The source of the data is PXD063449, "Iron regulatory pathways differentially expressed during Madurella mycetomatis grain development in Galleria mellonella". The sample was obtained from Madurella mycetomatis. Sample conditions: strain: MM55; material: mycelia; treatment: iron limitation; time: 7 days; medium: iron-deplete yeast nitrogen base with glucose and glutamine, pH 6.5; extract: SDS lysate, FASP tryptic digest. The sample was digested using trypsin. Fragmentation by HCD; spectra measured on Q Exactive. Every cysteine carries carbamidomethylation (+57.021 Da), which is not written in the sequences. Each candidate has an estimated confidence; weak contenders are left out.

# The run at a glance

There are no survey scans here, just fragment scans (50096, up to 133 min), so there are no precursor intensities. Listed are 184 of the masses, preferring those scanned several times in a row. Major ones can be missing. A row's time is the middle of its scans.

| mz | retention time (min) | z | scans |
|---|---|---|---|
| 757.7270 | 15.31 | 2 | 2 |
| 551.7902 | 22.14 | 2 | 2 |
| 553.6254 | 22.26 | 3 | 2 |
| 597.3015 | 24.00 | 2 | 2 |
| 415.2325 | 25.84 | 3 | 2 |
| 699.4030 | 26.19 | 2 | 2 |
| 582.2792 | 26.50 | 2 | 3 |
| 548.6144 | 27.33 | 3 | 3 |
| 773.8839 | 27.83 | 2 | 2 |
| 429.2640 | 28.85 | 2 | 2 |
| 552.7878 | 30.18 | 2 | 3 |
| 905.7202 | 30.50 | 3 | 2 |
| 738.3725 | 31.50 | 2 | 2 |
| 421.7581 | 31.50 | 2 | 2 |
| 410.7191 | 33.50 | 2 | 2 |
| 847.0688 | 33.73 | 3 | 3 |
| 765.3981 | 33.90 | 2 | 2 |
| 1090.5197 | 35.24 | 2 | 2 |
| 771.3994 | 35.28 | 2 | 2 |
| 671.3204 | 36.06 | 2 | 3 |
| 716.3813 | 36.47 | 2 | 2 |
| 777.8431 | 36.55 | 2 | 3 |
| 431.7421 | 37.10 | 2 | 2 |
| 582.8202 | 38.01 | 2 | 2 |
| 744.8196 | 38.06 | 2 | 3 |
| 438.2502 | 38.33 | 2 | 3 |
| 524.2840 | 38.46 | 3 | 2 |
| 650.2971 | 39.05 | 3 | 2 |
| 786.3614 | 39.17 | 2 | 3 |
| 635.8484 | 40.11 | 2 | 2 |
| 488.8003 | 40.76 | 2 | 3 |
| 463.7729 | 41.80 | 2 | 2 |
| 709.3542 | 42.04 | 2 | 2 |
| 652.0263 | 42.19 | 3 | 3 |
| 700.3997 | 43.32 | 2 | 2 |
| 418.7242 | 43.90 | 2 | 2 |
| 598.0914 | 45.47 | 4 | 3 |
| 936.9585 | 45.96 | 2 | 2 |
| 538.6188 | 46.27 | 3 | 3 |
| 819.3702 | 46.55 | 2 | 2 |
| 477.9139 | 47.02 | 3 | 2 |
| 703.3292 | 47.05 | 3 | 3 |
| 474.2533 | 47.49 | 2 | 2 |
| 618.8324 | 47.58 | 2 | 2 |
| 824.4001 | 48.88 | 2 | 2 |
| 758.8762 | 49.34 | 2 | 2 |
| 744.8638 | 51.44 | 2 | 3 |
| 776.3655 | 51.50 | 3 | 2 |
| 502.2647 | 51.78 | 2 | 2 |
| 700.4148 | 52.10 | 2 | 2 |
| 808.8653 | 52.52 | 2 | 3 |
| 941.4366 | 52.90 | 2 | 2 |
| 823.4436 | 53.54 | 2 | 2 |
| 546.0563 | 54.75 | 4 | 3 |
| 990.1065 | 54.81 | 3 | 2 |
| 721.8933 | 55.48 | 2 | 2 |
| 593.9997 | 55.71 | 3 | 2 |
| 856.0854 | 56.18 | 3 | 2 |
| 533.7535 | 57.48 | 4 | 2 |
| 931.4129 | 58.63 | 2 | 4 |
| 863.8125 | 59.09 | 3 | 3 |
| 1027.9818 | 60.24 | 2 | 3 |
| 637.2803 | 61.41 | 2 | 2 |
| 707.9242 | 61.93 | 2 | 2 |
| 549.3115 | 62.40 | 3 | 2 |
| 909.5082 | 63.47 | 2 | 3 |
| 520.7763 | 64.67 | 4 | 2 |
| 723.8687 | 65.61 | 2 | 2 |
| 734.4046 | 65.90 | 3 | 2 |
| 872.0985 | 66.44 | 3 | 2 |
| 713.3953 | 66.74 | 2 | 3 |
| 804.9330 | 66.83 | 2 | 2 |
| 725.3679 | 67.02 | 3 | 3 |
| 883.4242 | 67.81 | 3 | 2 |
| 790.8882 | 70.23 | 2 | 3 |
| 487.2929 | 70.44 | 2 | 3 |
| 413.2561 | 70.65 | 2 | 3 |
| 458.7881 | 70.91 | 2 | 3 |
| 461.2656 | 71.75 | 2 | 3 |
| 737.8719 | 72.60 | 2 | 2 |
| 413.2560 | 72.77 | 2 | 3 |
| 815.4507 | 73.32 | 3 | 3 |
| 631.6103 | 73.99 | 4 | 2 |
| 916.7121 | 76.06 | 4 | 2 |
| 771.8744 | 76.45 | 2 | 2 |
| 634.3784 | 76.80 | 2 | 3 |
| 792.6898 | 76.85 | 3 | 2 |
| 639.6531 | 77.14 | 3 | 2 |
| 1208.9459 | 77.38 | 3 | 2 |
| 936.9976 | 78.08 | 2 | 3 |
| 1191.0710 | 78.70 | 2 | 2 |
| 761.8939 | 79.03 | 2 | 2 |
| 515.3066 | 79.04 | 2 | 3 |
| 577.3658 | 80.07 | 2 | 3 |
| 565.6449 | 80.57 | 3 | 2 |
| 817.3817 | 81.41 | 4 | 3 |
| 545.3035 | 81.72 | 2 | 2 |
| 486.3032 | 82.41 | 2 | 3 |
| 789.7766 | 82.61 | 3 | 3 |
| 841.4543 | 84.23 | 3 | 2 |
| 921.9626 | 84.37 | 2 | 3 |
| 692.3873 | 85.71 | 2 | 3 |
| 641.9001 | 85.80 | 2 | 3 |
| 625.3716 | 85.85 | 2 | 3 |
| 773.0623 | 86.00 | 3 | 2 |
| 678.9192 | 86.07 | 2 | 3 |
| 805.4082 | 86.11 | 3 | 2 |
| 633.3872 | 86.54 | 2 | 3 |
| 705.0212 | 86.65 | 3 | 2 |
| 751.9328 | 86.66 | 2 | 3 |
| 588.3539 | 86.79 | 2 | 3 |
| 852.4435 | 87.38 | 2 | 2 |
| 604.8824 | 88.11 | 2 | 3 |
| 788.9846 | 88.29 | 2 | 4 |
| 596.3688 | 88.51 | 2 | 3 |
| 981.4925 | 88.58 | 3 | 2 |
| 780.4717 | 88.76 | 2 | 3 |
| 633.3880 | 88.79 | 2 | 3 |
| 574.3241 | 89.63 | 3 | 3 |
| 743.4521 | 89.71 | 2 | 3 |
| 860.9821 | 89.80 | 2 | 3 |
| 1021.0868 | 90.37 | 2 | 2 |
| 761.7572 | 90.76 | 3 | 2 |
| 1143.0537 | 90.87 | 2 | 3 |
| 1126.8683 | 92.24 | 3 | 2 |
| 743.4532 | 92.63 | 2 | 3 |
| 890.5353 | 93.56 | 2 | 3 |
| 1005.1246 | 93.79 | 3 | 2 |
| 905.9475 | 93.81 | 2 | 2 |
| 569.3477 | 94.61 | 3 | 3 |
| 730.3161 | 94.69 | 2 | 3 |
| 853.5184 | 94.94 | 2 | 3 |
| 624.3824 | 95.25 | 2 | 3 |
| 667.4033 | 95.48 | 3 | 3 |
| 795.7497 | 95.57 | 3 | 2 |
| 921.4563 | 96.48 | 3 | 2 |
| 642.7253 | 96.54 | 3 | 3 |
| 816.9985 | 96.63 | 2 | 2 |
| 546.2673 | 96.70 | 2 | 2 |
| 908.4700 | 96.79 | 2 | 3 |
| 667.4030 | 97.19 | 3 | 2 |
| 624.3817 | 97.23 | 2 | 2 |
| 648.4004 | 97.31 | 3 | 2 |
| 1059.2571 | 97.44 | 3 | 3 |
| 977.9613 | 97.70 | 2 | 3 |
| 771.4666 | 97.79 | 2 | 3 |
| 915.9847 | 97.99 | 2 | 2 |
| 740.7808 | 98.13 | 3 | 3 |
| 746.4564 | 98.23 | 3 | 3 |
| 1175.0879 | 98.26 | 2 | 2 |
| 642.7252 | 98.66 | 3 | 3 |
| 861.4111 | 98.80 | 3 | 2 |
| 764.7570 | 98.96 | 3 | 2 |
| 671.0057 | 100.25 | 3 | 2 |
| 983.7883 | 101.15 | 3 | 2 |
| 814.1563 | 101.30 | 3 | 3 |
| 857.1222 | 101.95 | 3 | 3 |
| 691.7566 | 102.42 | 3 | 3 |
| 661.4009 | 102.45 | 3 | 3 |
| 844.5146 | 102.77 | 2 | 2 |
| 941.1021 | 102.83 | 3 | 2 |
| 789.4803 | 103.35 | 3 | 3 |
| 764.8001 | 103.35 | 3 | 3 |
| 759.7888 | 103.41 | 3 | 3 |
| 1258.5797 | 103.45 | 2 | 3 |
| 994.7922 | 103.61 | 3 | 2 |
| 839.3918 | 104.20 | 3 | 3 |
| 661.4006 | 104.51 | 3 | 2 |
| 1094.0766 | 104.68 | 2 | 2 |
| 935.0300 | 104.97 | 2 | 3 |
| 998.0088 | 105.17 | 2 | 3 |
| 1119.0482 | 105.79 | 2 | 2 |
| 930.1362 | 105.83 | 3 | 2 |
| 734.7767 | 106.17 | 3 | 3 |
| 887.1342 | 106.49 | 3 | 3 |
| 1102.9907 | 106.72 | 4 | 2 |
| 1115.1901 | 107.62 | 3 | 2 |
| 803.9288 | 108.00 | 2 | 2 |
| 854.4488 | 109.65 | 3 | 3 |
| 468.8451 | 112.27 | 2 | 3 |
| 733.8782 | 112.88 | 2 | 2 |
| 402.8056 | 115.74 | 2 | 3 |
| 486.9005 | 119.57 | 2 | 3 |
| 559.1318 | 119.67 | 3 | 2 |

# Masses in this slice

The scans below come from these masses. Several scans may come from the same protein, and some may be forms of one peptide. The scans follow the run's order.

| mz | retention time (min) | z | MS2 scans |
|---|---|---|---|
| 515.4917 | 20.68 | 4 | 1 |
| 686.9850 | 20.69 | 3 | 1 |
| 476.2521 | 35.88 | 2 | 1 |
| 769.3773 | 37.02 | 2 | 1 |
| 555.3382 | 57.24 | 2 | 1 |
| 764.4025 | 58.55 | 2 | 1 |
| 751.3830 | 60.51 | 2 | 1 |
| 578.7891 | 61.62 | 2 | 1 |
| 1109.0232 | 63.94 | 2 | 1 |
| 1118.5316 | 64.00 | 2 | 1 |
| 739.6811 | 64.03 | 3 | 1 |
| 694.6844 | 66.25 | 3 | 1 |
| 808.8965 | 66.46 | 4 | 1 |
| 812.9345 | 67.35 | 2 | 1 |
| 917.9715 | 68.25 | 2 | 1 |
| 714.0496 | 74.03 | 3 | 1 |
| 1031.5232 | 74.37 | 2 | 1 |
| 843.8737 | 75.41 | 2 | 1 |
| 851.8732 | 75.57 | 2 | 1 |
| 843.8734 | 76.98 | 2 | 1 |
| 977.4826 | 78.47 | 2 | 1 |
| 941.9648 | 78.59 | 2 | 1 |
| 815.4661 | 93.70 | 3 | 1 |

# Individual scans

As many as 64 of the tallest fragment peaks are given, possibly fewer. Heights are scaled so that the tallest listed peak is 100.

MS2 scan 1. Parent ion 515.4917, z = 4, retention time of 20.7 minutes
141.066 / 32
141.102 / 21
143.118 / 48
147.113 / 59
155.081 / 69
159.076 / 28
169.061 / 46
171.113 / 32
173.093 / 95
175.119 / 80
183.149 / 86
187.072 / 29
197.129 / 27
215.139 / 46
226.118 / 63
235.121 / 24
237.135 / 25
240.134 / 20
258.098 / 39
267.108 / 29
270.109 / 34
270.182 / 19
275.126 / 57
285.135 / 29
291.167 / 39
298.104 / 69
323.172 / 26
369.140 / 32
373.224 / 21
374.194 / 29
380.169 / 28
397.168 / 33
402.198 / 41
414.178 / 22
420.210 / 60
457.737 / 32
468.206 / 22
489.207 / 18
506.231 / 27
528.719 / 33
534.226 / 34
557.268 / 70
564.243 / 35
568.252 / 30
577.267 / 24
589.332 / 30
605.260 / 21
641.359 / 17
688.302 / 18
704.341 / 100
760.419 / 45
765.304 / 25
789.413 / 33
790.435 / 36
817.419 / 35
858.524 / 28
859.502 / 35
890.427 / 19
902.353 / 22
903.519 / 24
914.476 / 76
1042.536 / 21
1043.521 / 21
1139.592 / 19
Identified fragments:
147.113 y1 +K
291.167 y3 +GS
420.210 y4 +E
557.268 y5 +H
704.341 y6 +F
817.419 y7 +I
914.476 y8 +P
457.737 y8(2+)
1042.536 y10 +GA
1139.592 y11 +P
187.072 b2 +EG
402.198 y4-H2O
169.061 b2-H2O
298.104 b3-H2O
369.140 b4-H2O
765.304 b7-H2O
902.353 b8-H2O
528.719 b10-H2O(2+)
564.243 b11-H2O(2+)
159.076 a2
226.118 int. PGA
323.172 int. PGAP
374.194 int. VHH
397.168 int. CVH
414.178 int. FHE
468.206 int. ACVH
534.226 int. CVHH
Suggested sequence: EGEACVHHPGAPIFHEGSK (0.99)

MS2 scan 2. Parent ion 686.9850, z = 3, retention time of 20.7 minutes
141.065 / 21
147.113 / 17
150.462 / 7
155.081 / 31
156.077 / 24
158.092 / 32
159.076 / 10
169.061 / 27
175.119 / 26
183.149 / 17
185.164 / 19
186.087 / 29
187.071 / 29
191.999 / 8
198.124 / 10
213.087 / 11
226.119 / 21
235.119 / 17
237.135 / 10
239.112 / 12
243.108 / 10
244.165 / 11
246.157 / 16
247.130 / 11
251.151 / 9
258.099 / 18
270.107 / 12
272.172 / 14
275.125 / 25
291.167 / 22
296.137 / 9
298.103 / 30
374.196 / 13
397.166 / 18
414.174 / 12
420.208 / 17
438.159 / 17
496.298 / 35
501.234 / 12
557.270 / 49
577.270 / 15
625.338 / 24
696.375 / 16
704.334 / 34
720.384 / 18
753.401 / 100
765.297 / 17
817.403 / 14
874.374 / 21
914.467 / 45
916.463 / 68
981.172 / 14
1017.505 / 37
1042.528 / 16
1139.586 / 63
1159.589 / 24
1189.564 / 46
Same neutral mass as scan 1, at another charge and at about the same time. The peaks in common include that scan's y1, y3, y4, y5, y6, y8, y10 and y11.
Identified fragments:
147.113 y1 +K
291.167 y3 +GS
420.208 y4 +E
557.270 y5 +H
704.334 y6 +F
914.467 y8 +PI
1042.528 y10 +GA
1139.586 y11 +P
187.071 b2 +EG
169.061 b2-H2O
298.103 b3-H2O
765.297 b7-H2O
159.076 a2
226.119 int. PGA
374.196 int. VHH
397.166 int. CVH
414.174 int. FHE
Suggested sequence: EGEACVHHPGAPIFHEGSK (0.99)

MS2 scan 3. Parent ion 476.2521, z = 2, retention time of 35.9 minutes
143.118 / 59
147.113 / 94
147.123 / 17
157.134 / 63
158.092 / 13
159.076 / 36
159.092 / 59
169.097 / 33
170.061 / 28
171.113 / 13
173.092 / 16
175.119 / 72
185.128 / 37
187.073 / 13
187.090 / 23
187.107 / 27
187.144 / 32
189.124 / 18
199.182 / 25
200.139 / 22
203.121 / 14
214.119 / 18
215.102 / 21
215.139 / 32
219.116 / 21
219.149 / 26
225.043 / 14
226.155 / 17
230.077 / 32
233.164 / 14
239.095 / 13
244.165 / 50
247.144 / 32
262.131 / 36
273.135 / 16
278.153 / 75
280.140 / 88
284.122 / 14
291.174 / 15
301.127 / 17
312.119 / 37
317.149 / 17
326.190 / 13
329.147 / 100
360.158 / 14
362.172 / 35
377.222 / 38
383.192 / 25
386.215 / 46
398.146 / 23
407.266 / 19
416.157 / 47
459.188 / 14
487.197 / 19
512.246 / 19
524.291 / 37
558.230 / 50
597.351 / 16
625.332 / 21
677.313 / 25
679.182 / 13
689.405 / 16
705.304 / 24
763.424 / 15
Identified fragments:
147.113 y1 +K
278.153 y2 +M
377.222 y3 +V
524.291 y4 +F
214.119 b2 +VN
329.147 b3 +D
312.119 b3-NH3
362.172 int. DVF
Suggested sequence: VNDVFVMK (0.99)

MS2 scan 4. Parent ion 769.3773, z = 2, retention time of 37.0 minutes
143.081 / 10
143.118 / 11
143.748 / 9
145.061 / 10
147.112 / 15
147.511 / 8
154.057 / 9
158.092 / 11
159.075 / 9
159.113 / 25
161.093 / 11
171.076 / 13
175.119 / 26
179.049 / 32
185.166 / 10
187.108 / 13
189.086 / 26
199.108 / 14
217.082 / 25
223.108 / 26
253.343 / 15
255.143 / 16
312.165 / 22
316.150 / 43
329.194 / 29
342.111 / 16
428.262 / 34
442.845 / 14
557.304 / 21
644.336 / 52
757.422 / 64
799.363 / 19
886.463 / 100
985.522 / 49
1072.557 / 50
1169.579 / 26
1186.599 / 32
Identified fragments:
175.119 y1 +R
329.194 y3 +GP
428.262 y4 +V
557.304 y5 +E
644.336 y6 +S
757.422 y7 +L
886.463 y8 +E
985.522 y9 +V
1072.557 y10 +S
1186.599 y11 +N
189.086 b2 +TS
158.092 y1-NH3
255.143 y2-NH3
312.165 y3-NH3
1169.579 y11-NH3
171.076 b2-H2O
161.093 a2
159.113 int. SV-CO
187.108 int. SV
217.082 int. SE
316.150 int. SVE
Suggested sequence: TSYNSVELSEVGPR (0.99)

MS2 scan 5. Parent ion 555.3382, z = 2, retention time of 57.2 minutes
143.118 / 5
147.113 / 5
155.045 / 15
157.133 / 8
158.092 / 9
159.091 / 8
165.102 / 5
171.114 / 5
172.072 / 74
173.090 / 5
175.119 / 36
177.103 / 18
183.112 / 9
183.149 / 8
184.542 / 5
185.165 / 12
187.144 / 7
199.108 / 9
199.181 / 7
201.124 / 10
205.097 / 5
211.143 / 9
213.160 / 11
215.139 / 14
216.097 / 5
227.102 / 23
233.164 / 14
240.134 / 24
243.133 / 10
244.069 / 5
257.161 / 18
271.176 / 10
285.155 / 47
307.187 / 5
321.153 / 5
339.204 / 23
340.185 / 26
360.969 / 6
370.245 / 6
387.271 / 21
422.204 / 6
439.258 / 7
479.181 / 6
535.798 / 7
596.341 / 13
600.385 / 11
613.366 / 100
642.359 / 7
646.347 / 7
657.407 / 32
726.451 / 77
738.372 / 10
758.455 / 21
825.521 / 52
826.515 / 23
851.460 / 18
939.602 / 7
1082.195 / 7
Identified fragments:
175.119 y1 +R
387.271 y3 +LV
613.366 y5 +PE
307.187 y5(2+)
726.451 y6 +L
825.521 y7 +V
172.072 b2 +GN
285.155 b3 +L
158.092 y1-NH3
370.245 y3-NH3
596.341 y5-NH3
155.045 b2-NH3
257.161 a3
183.149 int. LP-CO
185.165 int. LV-CO
199.108 int. PE-CO
211.143 int. LP
213.160 int. LV
215.139 int. EL-CO
227.102 int. PE
243.133 int. EL
340.185 int. LPE
439.258 int. VLPE
Suggested sequence: GNLVLPELVR (0.99)

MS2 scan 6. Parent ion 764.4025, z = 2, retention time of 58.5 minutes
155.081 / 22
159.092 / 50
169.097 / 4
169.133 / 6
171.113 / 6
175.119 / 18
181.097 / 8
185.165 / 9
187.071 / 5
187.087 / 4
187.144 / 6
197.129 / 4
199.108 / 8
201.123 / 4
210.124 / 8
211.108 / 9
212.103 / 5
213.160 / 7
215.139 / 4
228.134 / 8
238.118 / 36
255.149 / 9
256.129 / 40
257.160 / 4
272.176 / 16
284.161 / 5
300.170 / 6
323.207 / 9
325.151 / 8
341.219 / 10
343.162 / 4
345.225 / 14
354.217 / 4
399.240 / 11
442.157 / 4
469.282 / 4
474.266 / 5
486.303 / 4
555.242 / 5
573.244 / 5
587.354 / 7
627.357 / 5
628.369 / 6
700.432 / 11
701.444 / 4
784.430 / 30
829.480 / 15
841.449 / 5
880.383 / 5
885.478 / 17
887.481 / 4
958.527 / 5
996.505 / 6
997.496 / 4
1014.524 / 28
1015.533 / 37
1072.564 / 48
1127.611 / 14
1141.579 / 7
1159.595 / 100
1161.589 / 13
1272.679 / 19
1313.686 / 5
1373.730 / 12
Identified fragments:
175.119 y1 +R
345.225 y3 +AV
474.266 y4 +E
587.354 y5 +L
700.432 y6 +L
829.480 y7 +E
958.527 y8 +E
1015.533 y9 +G
1072.564 y10 +G
1159.595 y11 +S
1272.679 y12 +I
1373.730 y13 +T
155.081 b2 +GP
256.129 b3 +T
257.160 y2-NH3
1141.579 y11-H2O
238.118 b3-H2O
228.134 a3
171.113 int. AV
181.097 int. PT-H2O
187.071 int. GE
187.144 int. TI-CO
197.129 int. TI-H2O
199.108 int. PT
201.123 int. IS
215.139 int. TI
Suggested sequence: GPTISGGEELLEAVR (0.99)
Likely interfering peptide: LVWIETPSNPTLR [z=2] - b2 213.160, b3 399.240, y4 486.303, y7 784.430, y8 885.478, y9 1014.524, y10 1127.611, y11 1313.686

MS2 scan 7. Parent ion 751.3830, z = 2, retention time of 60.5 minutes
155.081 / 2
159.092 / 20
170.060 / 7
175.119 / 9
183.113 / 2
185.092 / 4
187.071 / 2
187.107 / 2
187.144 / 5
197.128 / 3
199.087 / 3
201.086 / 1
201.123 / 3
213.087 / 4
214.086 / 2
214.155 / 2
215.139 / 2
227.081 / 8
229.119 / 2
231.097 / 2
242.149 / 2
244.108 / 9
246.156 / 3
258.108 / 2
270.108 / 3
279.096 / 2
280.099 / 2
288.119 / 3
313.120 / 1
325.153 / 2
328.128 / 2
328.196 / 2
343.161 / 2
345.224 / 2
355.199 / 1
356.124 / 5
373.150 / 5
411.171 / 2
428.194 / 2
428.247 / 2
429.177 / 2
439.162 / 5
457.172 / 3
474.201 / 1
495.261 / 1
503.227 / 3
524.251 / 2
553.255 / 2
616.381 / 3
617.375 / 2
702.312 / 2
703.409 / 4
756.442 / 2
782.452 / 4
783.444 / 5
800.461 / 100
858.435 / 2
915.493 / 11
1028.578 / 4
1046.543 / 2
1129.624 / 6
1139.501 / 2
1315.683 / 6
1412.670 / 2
Identified fragments:
175.119 y1 +R
345.224 y3 +GI
616.381 y6 +GTL
703.409 y7 +S
800.461 y8 +P
915.493 y9 +D
1028.578 y10 +L
1129.624 y11 +T
1315.683 y13 +GE
244.108 b2 +WG
373.150 b3 +E
474.201 b4 +T
702.312 b6 +LD
328.196 y3-NH3
782.452 y8-H2O
783.444 y8-NH3
185.092 int. PS
187.071 int. GE
187.144 int. TL-CO
197.128 int. TL-H2O
201.123 int. LD-CO
213.087 int. DP
215.139 int. TL
229.119 int. LD
231.097 int. ET
270.108 int. GET-H2O
288.119 int. GET
343.161 int. PSGT
159.092 imm(W)
Suggested sequence: WGETLDPSGTLGIR (0.99)

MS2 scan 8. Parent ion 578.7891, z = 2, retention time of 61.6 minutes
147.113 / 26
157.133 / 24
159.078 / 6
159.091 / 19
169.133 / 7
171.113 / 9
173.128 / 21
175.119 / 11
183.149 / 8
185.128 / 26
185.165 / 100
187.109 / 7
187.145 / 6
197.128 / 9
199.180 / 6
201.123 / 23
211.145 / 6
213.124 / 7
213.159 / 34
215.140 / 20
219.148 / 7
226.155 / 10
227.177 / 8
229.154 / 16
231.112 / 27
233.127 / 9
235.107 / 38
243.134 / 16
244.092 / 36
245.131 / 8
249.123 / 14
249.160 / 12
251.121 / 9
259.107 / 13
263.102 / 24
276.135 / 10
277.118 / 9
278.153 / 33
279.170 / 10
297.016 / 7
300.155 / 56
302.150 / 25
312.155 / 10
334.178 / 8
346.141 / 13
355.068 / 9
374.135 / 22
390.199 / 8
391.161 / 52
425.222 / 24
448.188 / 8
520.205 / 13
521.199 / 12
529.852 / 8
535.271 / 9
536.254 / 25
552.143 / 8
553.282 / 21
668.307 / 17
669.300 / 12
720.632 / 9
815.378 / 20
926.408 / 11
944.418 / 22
Identified fragments:
147.113 y1 +K
278.153 y2 +M
425.222 y3 +F
553.282 y4 +Q
668.307 y5 +D
815.378 y6 +F
944.418 y7 +E
213.159 b2 +VL
535.271 y4-H2O
536.254 y4-NH3
926.408 y7-H2O
185.165 a2
390.199 int. LEF
391.161 int. FDQ
520.205 int. EFDQ
Suggested sequence: VLEFDQFMK (0.99)

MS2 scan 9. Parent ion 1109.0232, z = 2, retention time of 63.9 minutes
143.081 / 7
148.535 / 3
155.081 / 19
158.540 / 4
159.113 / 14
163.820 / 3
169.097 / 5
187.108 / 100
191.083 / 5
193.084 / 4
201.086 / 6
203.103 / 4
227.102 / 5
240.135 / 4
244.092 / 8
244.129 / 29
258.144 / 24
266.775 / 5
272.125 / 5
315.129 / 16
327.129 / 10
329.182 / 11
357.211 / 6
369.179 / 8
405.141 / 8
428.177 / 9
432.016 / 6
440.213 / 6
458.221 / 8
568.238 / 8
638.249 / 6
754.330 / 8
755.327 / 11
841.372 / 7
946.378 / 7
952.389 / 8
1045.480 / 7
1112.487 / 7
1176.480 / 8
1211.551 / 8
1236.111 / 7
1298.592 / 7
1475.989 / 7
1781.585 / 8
Identified fragments:
244.129 y3 +GPA
357.211 y4 +L
187.108 b2 +SV
258.144 b3 +A
329.182 b4 +A
458.221 b5 +E
169.097 b2-H2O
240.135 b3-H2O
440.213 b5-H2O
1112.487 b12-H2O
1211.551 b13-H2O
1298.592 b14-H2O
159.113 a2
143.081 int. AA
155.081 int. GP
201.086 int. AE
227.102 int. EP
244.092 int. DQ
272.125 int. AAE
315.129 int. ADQ
327.129 int. PDN
369.179 int. AAEP
405.141 int. SMAD
428.177 int. PDNT
Suggested sequence: SVAAEPDNTGTSVSMADQVLGPA (0.90)

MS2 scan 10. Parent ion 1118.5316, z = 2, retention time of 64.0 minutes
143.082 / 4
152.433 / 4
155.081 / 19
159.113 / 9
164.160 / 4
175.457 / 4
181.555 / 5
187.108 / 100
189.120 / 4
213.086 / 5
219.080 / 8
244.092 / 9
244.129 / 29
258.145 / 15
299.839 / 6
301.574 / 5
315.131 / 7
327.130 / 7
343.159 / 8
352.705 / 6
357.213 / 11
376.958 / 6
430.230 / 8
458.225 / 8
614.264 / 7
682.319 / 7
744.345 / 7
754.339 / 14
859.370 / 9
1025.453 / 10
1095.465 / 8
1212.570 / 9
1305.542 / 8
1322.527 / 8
Identified fragments:
244.129 y3 +GPA
357.213 y4 +L
187.108 b2 +SV
258.145 b3 +A
458.225 b5 +AE
1025.453 b11-H2O
159.113 a2
430.230 a5
143.082 int. AA
155.081 int. GP
213.086 int. PD
219.080 int. M(+15.99)A
244.092 int. DQ
315.131 int. ADQ
327.130 int. PDN
343.159 int. DQV
Suggested sequence: SVAAEPDNTGTSVSM(+15.99)ADQVLGPA at M+3 (0.60); alternatively something unlisted (0.40)

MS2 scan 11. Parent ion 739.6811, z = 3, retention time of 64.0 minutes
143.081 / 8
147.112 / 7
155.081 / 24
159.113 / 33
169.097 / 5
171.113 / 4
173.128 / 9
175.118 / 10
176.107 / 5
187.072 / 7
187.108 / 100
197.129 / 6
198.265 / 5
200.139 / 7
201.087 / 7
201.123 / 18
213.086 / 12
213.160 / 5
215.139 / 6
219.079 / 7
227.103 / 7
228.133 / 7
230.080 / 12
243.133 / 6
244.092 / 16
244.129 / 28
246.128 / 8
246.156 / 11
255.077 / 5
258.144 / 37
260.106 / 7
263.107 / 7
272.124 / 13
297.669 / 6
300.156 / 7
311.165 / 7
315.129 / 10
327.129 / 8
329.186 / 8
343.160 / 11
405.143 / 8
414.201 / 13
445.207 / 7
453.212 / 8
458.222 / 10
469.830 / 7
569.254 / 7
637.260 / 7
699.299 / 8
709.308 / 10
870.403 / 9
Same neutral mass as scan 9, in a different charge state and at about the same time. Shared peaks include scan 9's b2, b3, b4, b5 and y3.
Identified fragments:
244.129 y3 +GPA
187.108 b2 +SV
258.144 b3 +A
329.186 b4 +A
458.222 b5 +E
169.097 b2-H2O
159.113 a2
272.124 int. AAE
315.129 int. ADQ
327.129 int. PDN
343.160 int. DQV
405.143 int. SMAD
414.201 int. ADQV
Suggested sequence: SVAAEPDNTGTSVSMADQVLGPA (0.60); alternatively something unlisted (0.40)

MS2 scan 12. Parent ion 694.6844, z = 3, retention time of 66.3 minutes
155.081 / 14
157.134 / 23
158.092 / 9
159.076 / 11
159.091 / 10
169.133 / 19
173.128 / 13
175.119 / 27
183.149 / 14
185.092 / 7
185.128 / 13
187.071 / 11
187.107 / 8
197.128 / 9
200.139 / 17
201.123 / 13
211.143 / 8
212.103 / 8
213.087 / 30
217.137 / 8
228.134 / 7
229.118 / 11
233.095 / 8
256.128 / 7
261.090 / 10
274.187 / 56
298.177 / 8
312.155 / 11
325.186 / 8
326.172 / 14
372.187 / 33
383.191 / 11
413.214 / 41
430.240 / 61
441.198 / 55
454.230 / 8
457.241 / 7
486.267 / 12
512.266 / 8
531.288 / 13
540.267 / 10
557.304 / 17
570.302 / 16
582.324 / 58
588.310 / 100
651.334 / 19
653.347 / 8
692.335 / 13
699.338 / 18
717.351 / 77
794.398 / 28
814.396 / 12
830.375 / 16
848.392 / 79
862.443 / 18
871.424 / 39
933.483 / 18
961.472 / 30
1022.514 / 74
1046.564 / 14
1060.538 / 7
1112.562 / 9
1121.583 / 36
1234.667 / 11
Identified fragments:
175.119 y1 +R
430.240 y4 +PGT
531.288 y5 +T
588.310 y6 +G
717.351 y7 +E
848.392 y8 +M
961.472 y9 +L
1060.538 y10 +V
200.139 b2 +KA
372.187 b4 +GD
582.324 b6 +PL
794.398 b8 +PD
1022.514 b10 +ID
1121.583 b11 +V
1234.667 b12 +L
158.092 y1-NH3
413.214 y4-NH3
570.302 y6-H2O
699.338 y7-H2O
830.375 y8-H2O
155.081 int. PG
159.076 int. GT
183.149 int. PL-CO
185.092 int. DP-CO
187.071 int. EG
201.123 int. DI-CO
211.143 int. PL
213.087 int. DP
229.118 int. DI
233.095 int. ME-CO
256.128 int. GTP
261.090 int. ME
326.172 int. DPL
383.191 int. GDPL
441.198 int. PDID
540.267 int. PDIDV
651.334 int. PLPDID
653.347 int. PDIDVL
Suggested sequence: KAGDPLPDIDVLMEGTPGTR (0.90)

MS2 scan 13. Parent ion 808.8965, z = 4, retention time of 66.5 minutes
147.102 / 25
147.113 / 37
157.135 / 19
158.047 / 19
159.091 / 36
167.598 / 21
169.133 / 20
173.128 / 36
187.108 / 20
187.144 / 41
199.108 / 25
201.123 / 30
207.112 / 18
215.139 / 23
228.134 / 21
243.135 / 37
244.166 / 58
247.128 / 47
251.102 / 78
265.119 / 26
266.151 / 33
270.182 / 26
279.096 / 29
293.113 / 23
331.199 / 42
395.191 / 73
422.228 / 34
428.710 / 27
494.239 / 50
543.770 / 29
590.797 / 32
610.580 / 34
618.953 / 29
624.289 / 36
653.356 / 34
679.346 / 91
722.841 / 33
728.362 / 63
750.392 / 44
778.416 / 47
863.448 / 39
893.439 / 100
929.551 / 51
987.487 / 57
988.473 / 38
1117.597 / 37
Identified fragments:
147.113 y1 +K
244.166 y2 +P
331.199 y3 +S
1117.597 y10
228.134 b2 +IN
987.487 b9
494.239 b9(2+)
624.289 b11(2+) +PY
428.710 b8-NH3(2+)
722.841 b13-H2O(2+)
Suggested sequence: INHAHSVNNPYSQFQDVYTLEQIMASPK at M+1 (0.90)

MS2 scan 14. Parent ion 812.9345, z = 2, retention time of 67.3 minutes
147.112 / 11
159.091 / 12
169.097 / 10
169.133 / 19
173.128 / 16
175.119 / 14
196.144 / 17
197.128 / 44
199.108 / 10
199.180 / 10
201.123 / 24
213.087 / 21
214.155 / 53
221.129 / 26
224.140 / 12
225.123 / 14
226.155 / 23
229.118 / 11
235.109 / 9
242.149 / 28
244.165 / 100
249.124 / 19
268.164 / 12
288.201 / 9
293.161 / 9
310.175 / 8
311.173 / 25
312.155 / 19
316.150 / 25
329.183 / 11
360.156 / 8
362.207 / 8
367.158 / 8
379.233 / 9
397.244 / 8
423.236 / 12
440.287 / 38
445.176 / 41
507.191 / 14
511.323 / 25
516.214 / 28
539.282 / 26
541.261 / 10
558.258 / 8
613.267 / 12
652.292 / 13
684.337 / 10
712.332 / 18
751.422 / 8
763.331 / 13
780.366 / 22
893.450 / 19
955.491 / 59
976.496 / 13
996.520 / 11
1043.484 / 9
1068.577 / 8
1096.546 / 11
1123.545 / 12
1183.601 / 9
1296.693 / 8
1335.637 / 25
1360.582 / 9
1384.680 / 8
Identified fragments:
147.112 y1 +K
244.165 y2 +P
440.287 y4 +PV
511.323 y5 +A
955.491 y9
1068.577 y10 +L
1183.601 y11 +D
1296.693 y12 +L
242.149 b2 +QL
329.183 b3 +S
226.155 y2-H2O
224.140 b2-H2O
225.123 b2-NH3
311.173 b3-H2O
312.155 b3-NH3
539.282 b5-H2O
214.155 a2
268.164 int. APV
316.150 int. SLD
445.176 int. PTMD
516.214 int. PTMDA
613.267 int. PTMDAP
Suggested sequence: QLSLDLPTMDAPVPK (0.99)

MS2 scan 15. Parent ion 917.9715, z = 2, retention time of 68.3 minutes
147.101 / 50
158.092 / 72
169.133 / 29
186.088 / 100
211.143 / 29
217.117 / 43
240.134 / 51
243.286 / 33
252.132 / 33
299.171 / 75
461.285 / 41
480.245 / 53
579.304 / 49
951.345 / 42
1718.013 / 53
Identified fragments:
480.245 y4
579.304 y5 +V
186.088 b2 +NA
299.171 b3 +I
158.092 a2
Suggested sequence: NAISAGAADCILVVGFEK (0.60); alternatively something unlisted (0.40)

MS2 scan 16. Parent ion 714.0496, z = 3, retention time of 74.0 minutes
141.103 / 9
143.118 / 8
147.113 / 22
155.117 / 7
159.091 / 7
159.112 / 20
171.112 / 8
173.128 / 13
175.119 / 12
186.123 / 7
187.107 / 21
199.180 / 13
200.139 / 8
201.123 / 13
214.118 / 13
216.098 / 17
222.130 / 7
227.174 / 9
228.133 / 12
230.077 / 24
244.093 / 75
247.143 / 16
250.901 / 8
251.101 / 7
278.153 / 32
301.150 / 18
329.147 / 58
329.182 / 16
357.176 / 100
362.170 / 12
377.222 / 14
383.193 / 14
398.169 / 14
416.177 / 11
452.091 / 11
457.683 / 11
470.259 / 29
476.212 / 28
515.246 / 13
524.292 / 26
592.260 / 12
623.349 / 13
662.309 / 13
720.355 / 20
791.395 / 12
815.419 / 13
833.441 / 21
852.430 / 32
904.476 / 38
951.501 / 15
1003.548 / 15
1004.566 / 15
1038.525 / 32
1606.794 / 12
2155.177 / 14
Against scan 3, the neutral mass is about 1188.64 Da heavier. Shared peaks include that scan's y1, y2, y3 and y4.
Identified fragments:
147.113 y1 +K
278.153 y2 +M
377.222 y3 +V
524.292 y4 +F
852.430 y7 +NDV
951.501 y8 +V
1038.525 y9 +S
720.355 b6
833.441 b7 +I
904.476 b8 +A
1003.548 b9 +V
815.419 b7-H2O
301.150 int. SVN
329.147 int. VND
362.170 int. DVF
416.177 int. SVND
476.212 int. NDVF
Suggested sequence: IKEFDSIAVVSVNDVFVMK (0.99)

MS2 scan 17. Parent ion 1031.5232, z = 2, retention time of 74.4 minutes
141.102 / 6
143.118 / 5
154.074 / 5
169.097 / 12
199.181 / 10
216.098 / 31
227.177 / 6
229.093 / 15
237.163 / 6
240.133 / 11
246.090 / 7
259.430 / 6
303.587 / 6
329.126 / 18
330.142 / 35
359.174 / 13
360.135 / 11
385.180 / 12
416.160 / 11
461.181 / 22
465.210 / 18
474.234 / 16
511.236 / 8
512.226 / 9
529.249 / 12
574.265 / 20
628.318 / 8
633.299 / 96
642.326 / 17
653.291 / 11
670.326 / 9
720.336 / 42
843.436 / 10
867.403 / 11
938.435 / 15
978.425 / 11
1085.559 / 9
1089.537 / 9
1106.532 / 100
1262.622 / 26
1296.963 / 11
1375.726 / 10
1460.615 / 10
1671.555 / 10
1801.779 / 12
Identified fragments:
465.210 y4
633.299 y6 +PA
720.336 y7 +S
867.403 y8 +F
938.435 y9 +A
1106.532 y11 +PA
1262.622 y13 +GV
216.098 b2 +TN
330.142 b3 +N
461.181 b4 +M
574.265 b5 +L
670.326 b6-NH3
141.102 int. PA-CO
169.097 int. PA
199.181 int. LL-CO
227.177 int. LL
229.093 int. NN
240.133 int. PAA
246.090 int. NM
329.126 int. PAC
359.174 int. NML
360.135 int. NNM
416.160 int. SPAC
474.234 int. PAAFS
Suggested sequence: TNNMLLIGVPAAFSPACSAK (0.99)

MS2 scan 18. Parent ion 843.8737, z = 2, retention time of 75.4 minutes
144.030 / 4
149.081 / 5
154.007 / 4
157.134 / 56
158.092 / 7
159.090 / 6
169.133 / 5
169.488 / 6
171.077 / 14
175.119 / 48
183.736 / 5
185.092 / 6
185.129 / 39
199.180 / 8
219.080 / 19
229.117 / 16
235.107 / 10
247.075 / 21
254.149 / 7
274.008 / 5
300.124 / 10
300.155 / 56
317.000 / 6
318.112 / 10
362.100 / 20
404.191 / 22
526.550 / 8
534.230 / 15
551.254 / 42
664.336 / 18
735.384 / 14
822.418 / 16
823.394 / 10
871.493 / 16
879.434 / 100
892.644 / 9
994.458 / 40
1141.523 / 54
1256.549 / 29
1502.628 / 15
Identified fragments:
175.119 y1 +R
404.191 y4 +GGD
551.254 y5 +F
664.336 y6 +I
735.384 y7 +A
822.418 y8 +S
879.434 y9 +G
994.458 y10 +D
1141.523 y11 +F
1256.549 y12 +D
1502.628 y14 +DM
185.129 b2 +AL
300.155 b3 +D
158.092 y1-NH3
534.230 y5-NH3
157.134 a2
219.080 int. DM-CO
229.117 int. LD
247.075 int. DM
362.100 int. DMD
Suggested sequence: ALDMDFDGSAIFGGDR (0.99)

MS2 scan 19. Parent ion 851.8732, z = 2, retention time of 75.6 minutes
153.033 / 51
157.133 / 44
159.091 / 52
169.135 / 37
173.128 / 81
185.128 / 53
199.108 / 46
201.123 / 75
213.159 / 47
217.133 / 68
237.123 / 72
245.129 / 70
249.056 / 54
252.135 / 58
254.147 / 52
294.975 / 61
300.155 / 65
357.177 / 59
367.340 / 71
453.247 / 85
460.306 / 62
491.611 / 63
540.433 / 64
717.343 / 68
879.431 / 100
Compared with scan 18, the neutral mass is about 16.00 Da heavier. Recurring here: that scan's b2, b3 and y9.
Identified fragments:
879.431 y9
185.128 b2 +AL
300.155 b3 +D
157.133 a2
Suggested sequence: ALDM(+15.99)DFDGSAIFGGDR (0.60); alternatively something unlisted (0.40)

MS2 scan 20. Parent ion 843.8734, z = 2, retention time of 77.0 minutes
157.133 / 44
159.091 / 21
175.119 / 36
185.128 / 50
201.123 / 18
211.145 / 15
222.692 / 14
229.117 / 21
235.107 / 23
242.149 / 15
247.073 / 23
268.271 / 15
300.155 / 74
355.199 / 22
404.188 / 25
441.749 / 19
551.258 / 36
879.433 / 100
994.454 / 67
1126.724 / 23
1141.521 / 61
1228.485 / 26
Same precursor as scan 18, but 2 min later. Recurring here: that scan's b2, b3, y1, y4, y5, y9, y10 and y11.
Identified fragments:
175.119 y1 +R
404.188 y4 +GGD
551.258 y5 +F
879.433 y9
994.454 y10 +D
1141.521 y11 +F
185.128 b2 +AL
300.155 b3 +D
157.133 a2
201.123 int. LD-CO
229.117 int. LD
247.073 int. DM
Suggested sequence: ALDMDFDGSAIFGGDR (0.99)

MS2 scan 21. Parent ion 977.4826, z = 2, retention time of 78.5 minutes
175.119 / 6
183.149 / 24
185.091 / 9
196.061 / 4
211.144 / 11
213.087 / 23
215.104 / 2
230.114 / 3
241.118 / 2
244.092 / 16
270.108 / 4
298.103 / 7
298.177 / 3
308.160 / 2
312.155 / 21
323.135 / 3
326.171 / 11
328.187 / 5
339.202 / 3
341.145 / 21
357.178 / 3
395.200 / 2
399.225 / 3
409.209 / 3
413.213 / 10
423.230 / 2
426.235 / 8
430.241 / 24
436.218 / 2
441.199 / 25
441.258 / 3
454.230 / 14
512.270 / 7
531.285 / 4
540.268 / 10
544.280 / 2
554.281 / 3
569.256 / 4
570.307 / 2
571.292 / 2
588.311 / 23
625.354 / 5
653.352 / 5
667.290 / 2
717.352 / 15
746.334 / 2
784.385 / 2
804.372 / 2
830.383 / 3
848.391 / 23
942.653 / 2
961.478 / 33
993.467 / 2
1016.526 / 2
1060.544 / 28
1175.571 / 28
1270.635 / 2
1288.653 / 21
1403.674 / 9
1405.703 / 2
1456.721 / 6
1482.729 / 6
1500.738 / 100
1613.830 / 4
Against scan 12, this peptide measures about 128.08 Da lighter. The peaks in common include scan 12's y1, y4, y5, y6, y7, y8, y9 and y10.
Identified fragments:
175.119 y1 +R
430.241 y4 +PGT
531.285 y5 +T
588.311 y6 +G
717.352 y7 +E
848.391 y8 +M
961.478 y9 +L
1060.544 y10 +V
1175.571 y11 +D
1288.653 y12 +I
1403.674 y13 +D
1500.738 y14 +P
1613.830 y15 +L
244.092 b3 +AGD
341.145 b4 +P
454.230 b5 +L
413.213 y4-NH3
830.383 y8-H2O
1270.635 y12-H2O
1482.729 y14-H2O
323.135 b4-H2O
436.218 b5-H2O
426.235 a5
183.149 int. PL-CO
185.091 int. DP-CO
211.144 int. PL
213.087 int. DP
215.104 int. DV
270.108 int. GDP
326.171 int. DPL
328.187 int. IDV
357.178 int. TPGT
441.199 int. PDID
540.268 int. PDIDV
653.352 int. PDIDVL
Suggested sequence: AGDPLPDIDVLMEGTPGTR (0.99)

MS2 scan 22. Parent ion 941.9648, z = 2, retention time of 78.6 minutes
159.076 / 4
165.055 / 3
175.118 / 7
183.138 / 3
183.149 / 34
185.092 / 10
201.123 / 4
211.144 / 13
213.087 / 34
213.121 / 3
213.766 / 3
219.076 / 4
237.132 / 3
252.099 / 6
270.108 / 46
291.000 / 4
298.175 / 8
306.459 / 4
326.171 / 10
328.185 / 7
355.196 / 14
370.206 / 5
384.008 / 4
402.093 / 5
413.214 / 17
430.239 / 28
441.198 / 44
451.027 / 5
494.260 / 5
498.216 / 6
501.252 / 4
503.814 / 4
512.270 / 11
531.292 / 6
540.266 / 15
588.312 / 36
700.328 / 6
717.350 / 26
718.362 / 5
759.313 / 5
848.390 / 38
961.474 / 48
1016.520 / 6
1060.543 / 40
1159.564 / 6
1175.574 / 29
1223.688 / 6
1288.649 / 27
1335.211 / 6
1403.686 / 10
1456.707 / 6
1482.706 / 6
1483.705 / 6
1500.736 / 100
Relative to scan 21, this peptide measures about 71.04 Da lighter. The peaks in common include that scan's y7, y8, y9, y10, y11, y12, y13 and y14. Shifted by that mass: that scan's b4 to 270.108 (b3 here).
Identified fragments:
175.118 y1 +R
430.239 y4 +PGT
531.292 y5 +T
588.312 y6 +G
717.350 y7 +E
848.390 y8 +M
961.474 y9 +L
1060.543 y10 +V
1175.574 y11 +D
1288.649 y12 +I
1403.686 y13 +D
1500.736 y14 +P
270.108 b3 +GDP
413.214 y4-NH3
700.328 y7-NH3
1483.705 y14-NH3
252.099 b3-H2O
159.076 int. GT
183.149 int. PL-CO
185.092 int. DP-CO
211.144 int. PL
213.087 int. DP
326.171 int. DPL
328.185 int. IDV
441.198 int. PDID
540.266 int. PDIDV
Suggested sequence: GDPLPDIDVLMEGTPGTR (0.99)

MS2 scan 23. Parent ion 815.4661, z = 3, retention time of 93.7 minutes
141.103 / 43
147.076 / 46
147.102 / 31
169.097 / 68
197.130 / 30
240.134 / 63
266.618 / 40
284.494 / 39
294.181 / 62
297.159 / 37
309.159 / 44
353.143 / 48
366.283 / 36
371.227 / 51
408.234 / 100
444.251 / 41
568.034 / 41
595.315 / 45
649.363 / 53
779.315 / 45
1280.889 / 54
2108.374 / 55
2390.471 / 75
Identified fragments: no assignments
Suggested sequence: no reliable match

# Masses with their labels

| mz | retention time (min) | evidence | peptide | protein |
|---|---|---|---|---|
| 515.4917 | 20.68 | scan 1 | EGEACVHHPGAPIFHEGSK | Cysteine and histidine-rich domain-containing protein (A0A175W909) |
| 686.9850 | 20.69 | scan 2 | EGEACVHHPGAPIFHEGSK | Cysteine and histidine-rich domain-containing protein (A0A175W909) |
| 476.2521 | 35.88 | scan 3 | VNDVFVMK | Peroxiredoxin-5, mitochondrial (A0A175WFD1) |
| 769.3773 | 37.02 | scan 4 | TSYNSVELSEVGPR | U3 small nucleolar ribonucleoprotein protein IMP4 (A0A175W8N8) |
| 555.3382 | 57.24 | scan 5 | GNLVLPELVR | U3 small nucleolar ribonucleoprotein protein IMP4 (A0A175W8N8) |
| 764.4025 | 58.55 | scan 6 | GPTISGGEELLEAVR | Cysteine and histidine-rich domain-containing protein (A0A175W909) |
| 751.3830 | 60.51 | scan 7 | WGETLDPSGTLGIR | Peroxiredoxin-5, mitochondrial (A0A175WFD1) |
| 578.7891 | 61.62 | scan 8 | VLEFDQFMK | Cysteine and histidine-rich domain-containing protein (A0A175W909) |
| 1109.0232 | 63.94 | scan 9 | SVAAEPDNTGTSVSMADQVLGPA | Peroxiredoxin-5, mitochondrial (A0A175WFD1) |
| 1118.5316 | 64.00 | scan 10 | SVAAEPDNTGTSVSM(+15.99)ADQVLGPA at M+3 (uncertain) | Peroxiredoxin-5, mitochondrial (A0A175WFD1), if the peptide is right |
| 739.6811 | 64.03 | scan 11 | SVAAEPDNTGTSVSMADQVLGPA (uncertain) | Peroxiredoxin-5, mitochondrial (A0A175WFD1), if the peptide is right |
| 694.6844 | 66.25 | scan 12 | KAGDPLPDIDVLMEGTPGTR | Peroxiredoxin-5, mitochondrial (A0A175WFD1) |
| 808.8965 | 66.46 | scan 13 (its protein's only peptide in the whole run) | INHAHSVNNPYSQFQDVYTLEQIMASPK at M+1 | propanoyl-CoA C-acyltransferase (A0A175VR58) (rests on one peptide) |
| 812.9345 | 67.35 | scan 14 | QLSLDLPTMDAPVPK | Cysteine and histidine-rich domain-containing protein (A0A175W909) |
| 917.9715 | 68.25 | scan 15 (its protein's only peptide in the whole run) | NAISAGAADCILVVGFEK (uncertain) | propanoyl-CoA C-acyltransferase (A0A175VR58), if the peptide is right (rests on one peptide) |
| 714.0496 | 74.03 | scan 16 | IKEFDSIAVVSVNDVFVMK | Peroxiredoxin-5, mitochondrial (A0A175WFD1) |
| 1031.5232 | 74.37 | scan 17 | TNNMLLIGVPAAFSPACSAK | Peroxiredoxin-5, mitochondrial (A0A175WFD1) |
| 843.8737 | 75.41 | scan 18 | ALDMDFDGSAIFGGDR | Peroxiredoxin-5, mitochondrial (A0A175WFD1) |
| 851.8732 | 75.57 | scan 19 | ALDM(+15.99)DFDGSAIFGGDR (uncertain) | Peroxiredoxin-5, mitochondrial (A0A175WFD1), if the peptide is right |
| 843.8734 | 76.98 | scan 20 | ALDMDFDGSAIFGGDR | Peroxiredoxin-5, mitochondrial (A0A175WFD1) |
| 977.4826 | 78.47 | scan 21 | AGDPLPDIDVLMEGTPGTR | Peroxiredoxin-5, mitochondrial (A0A175WFD1) |
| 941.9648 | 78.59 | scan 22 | GDPLPDIDVLMEGTPGTR | Peroxiredoxin-5, mitochondrial (A0A175WFD1) |
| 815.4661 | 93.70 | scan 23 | unknown | - |

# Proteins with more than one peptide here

- Scans 1, 2, 6, 8 and 14: 4 peptides of Cysteine and histidine-rich domain-containing protein (MMYC01_202853, A0A175W909). These scans cover residues 141-159, 168-176, 200-214 and 246-260 of its 321 residues.
- Scans 3, 7, 9, 12, 16, 17, 18, 20, 21 and 22: 9 peptides of Peroxiredoxin-5, mitochondrial (MMYC01_201340, A0A175WFD1). These scans cover residues 39-58, 68-87, 98-116, 118-131, 143-158 and 173-195 of its 195 residues. Scans 10, 11 and 19 may belong here too.
- Scans 4 and 5: 2 peptides of U3 small nucleolar ribonucleoprotein protein IMP4 (MMYC01_203411, A0A175W8N8). These scans cover residues 133-142 and 260-273 of its 310 residues.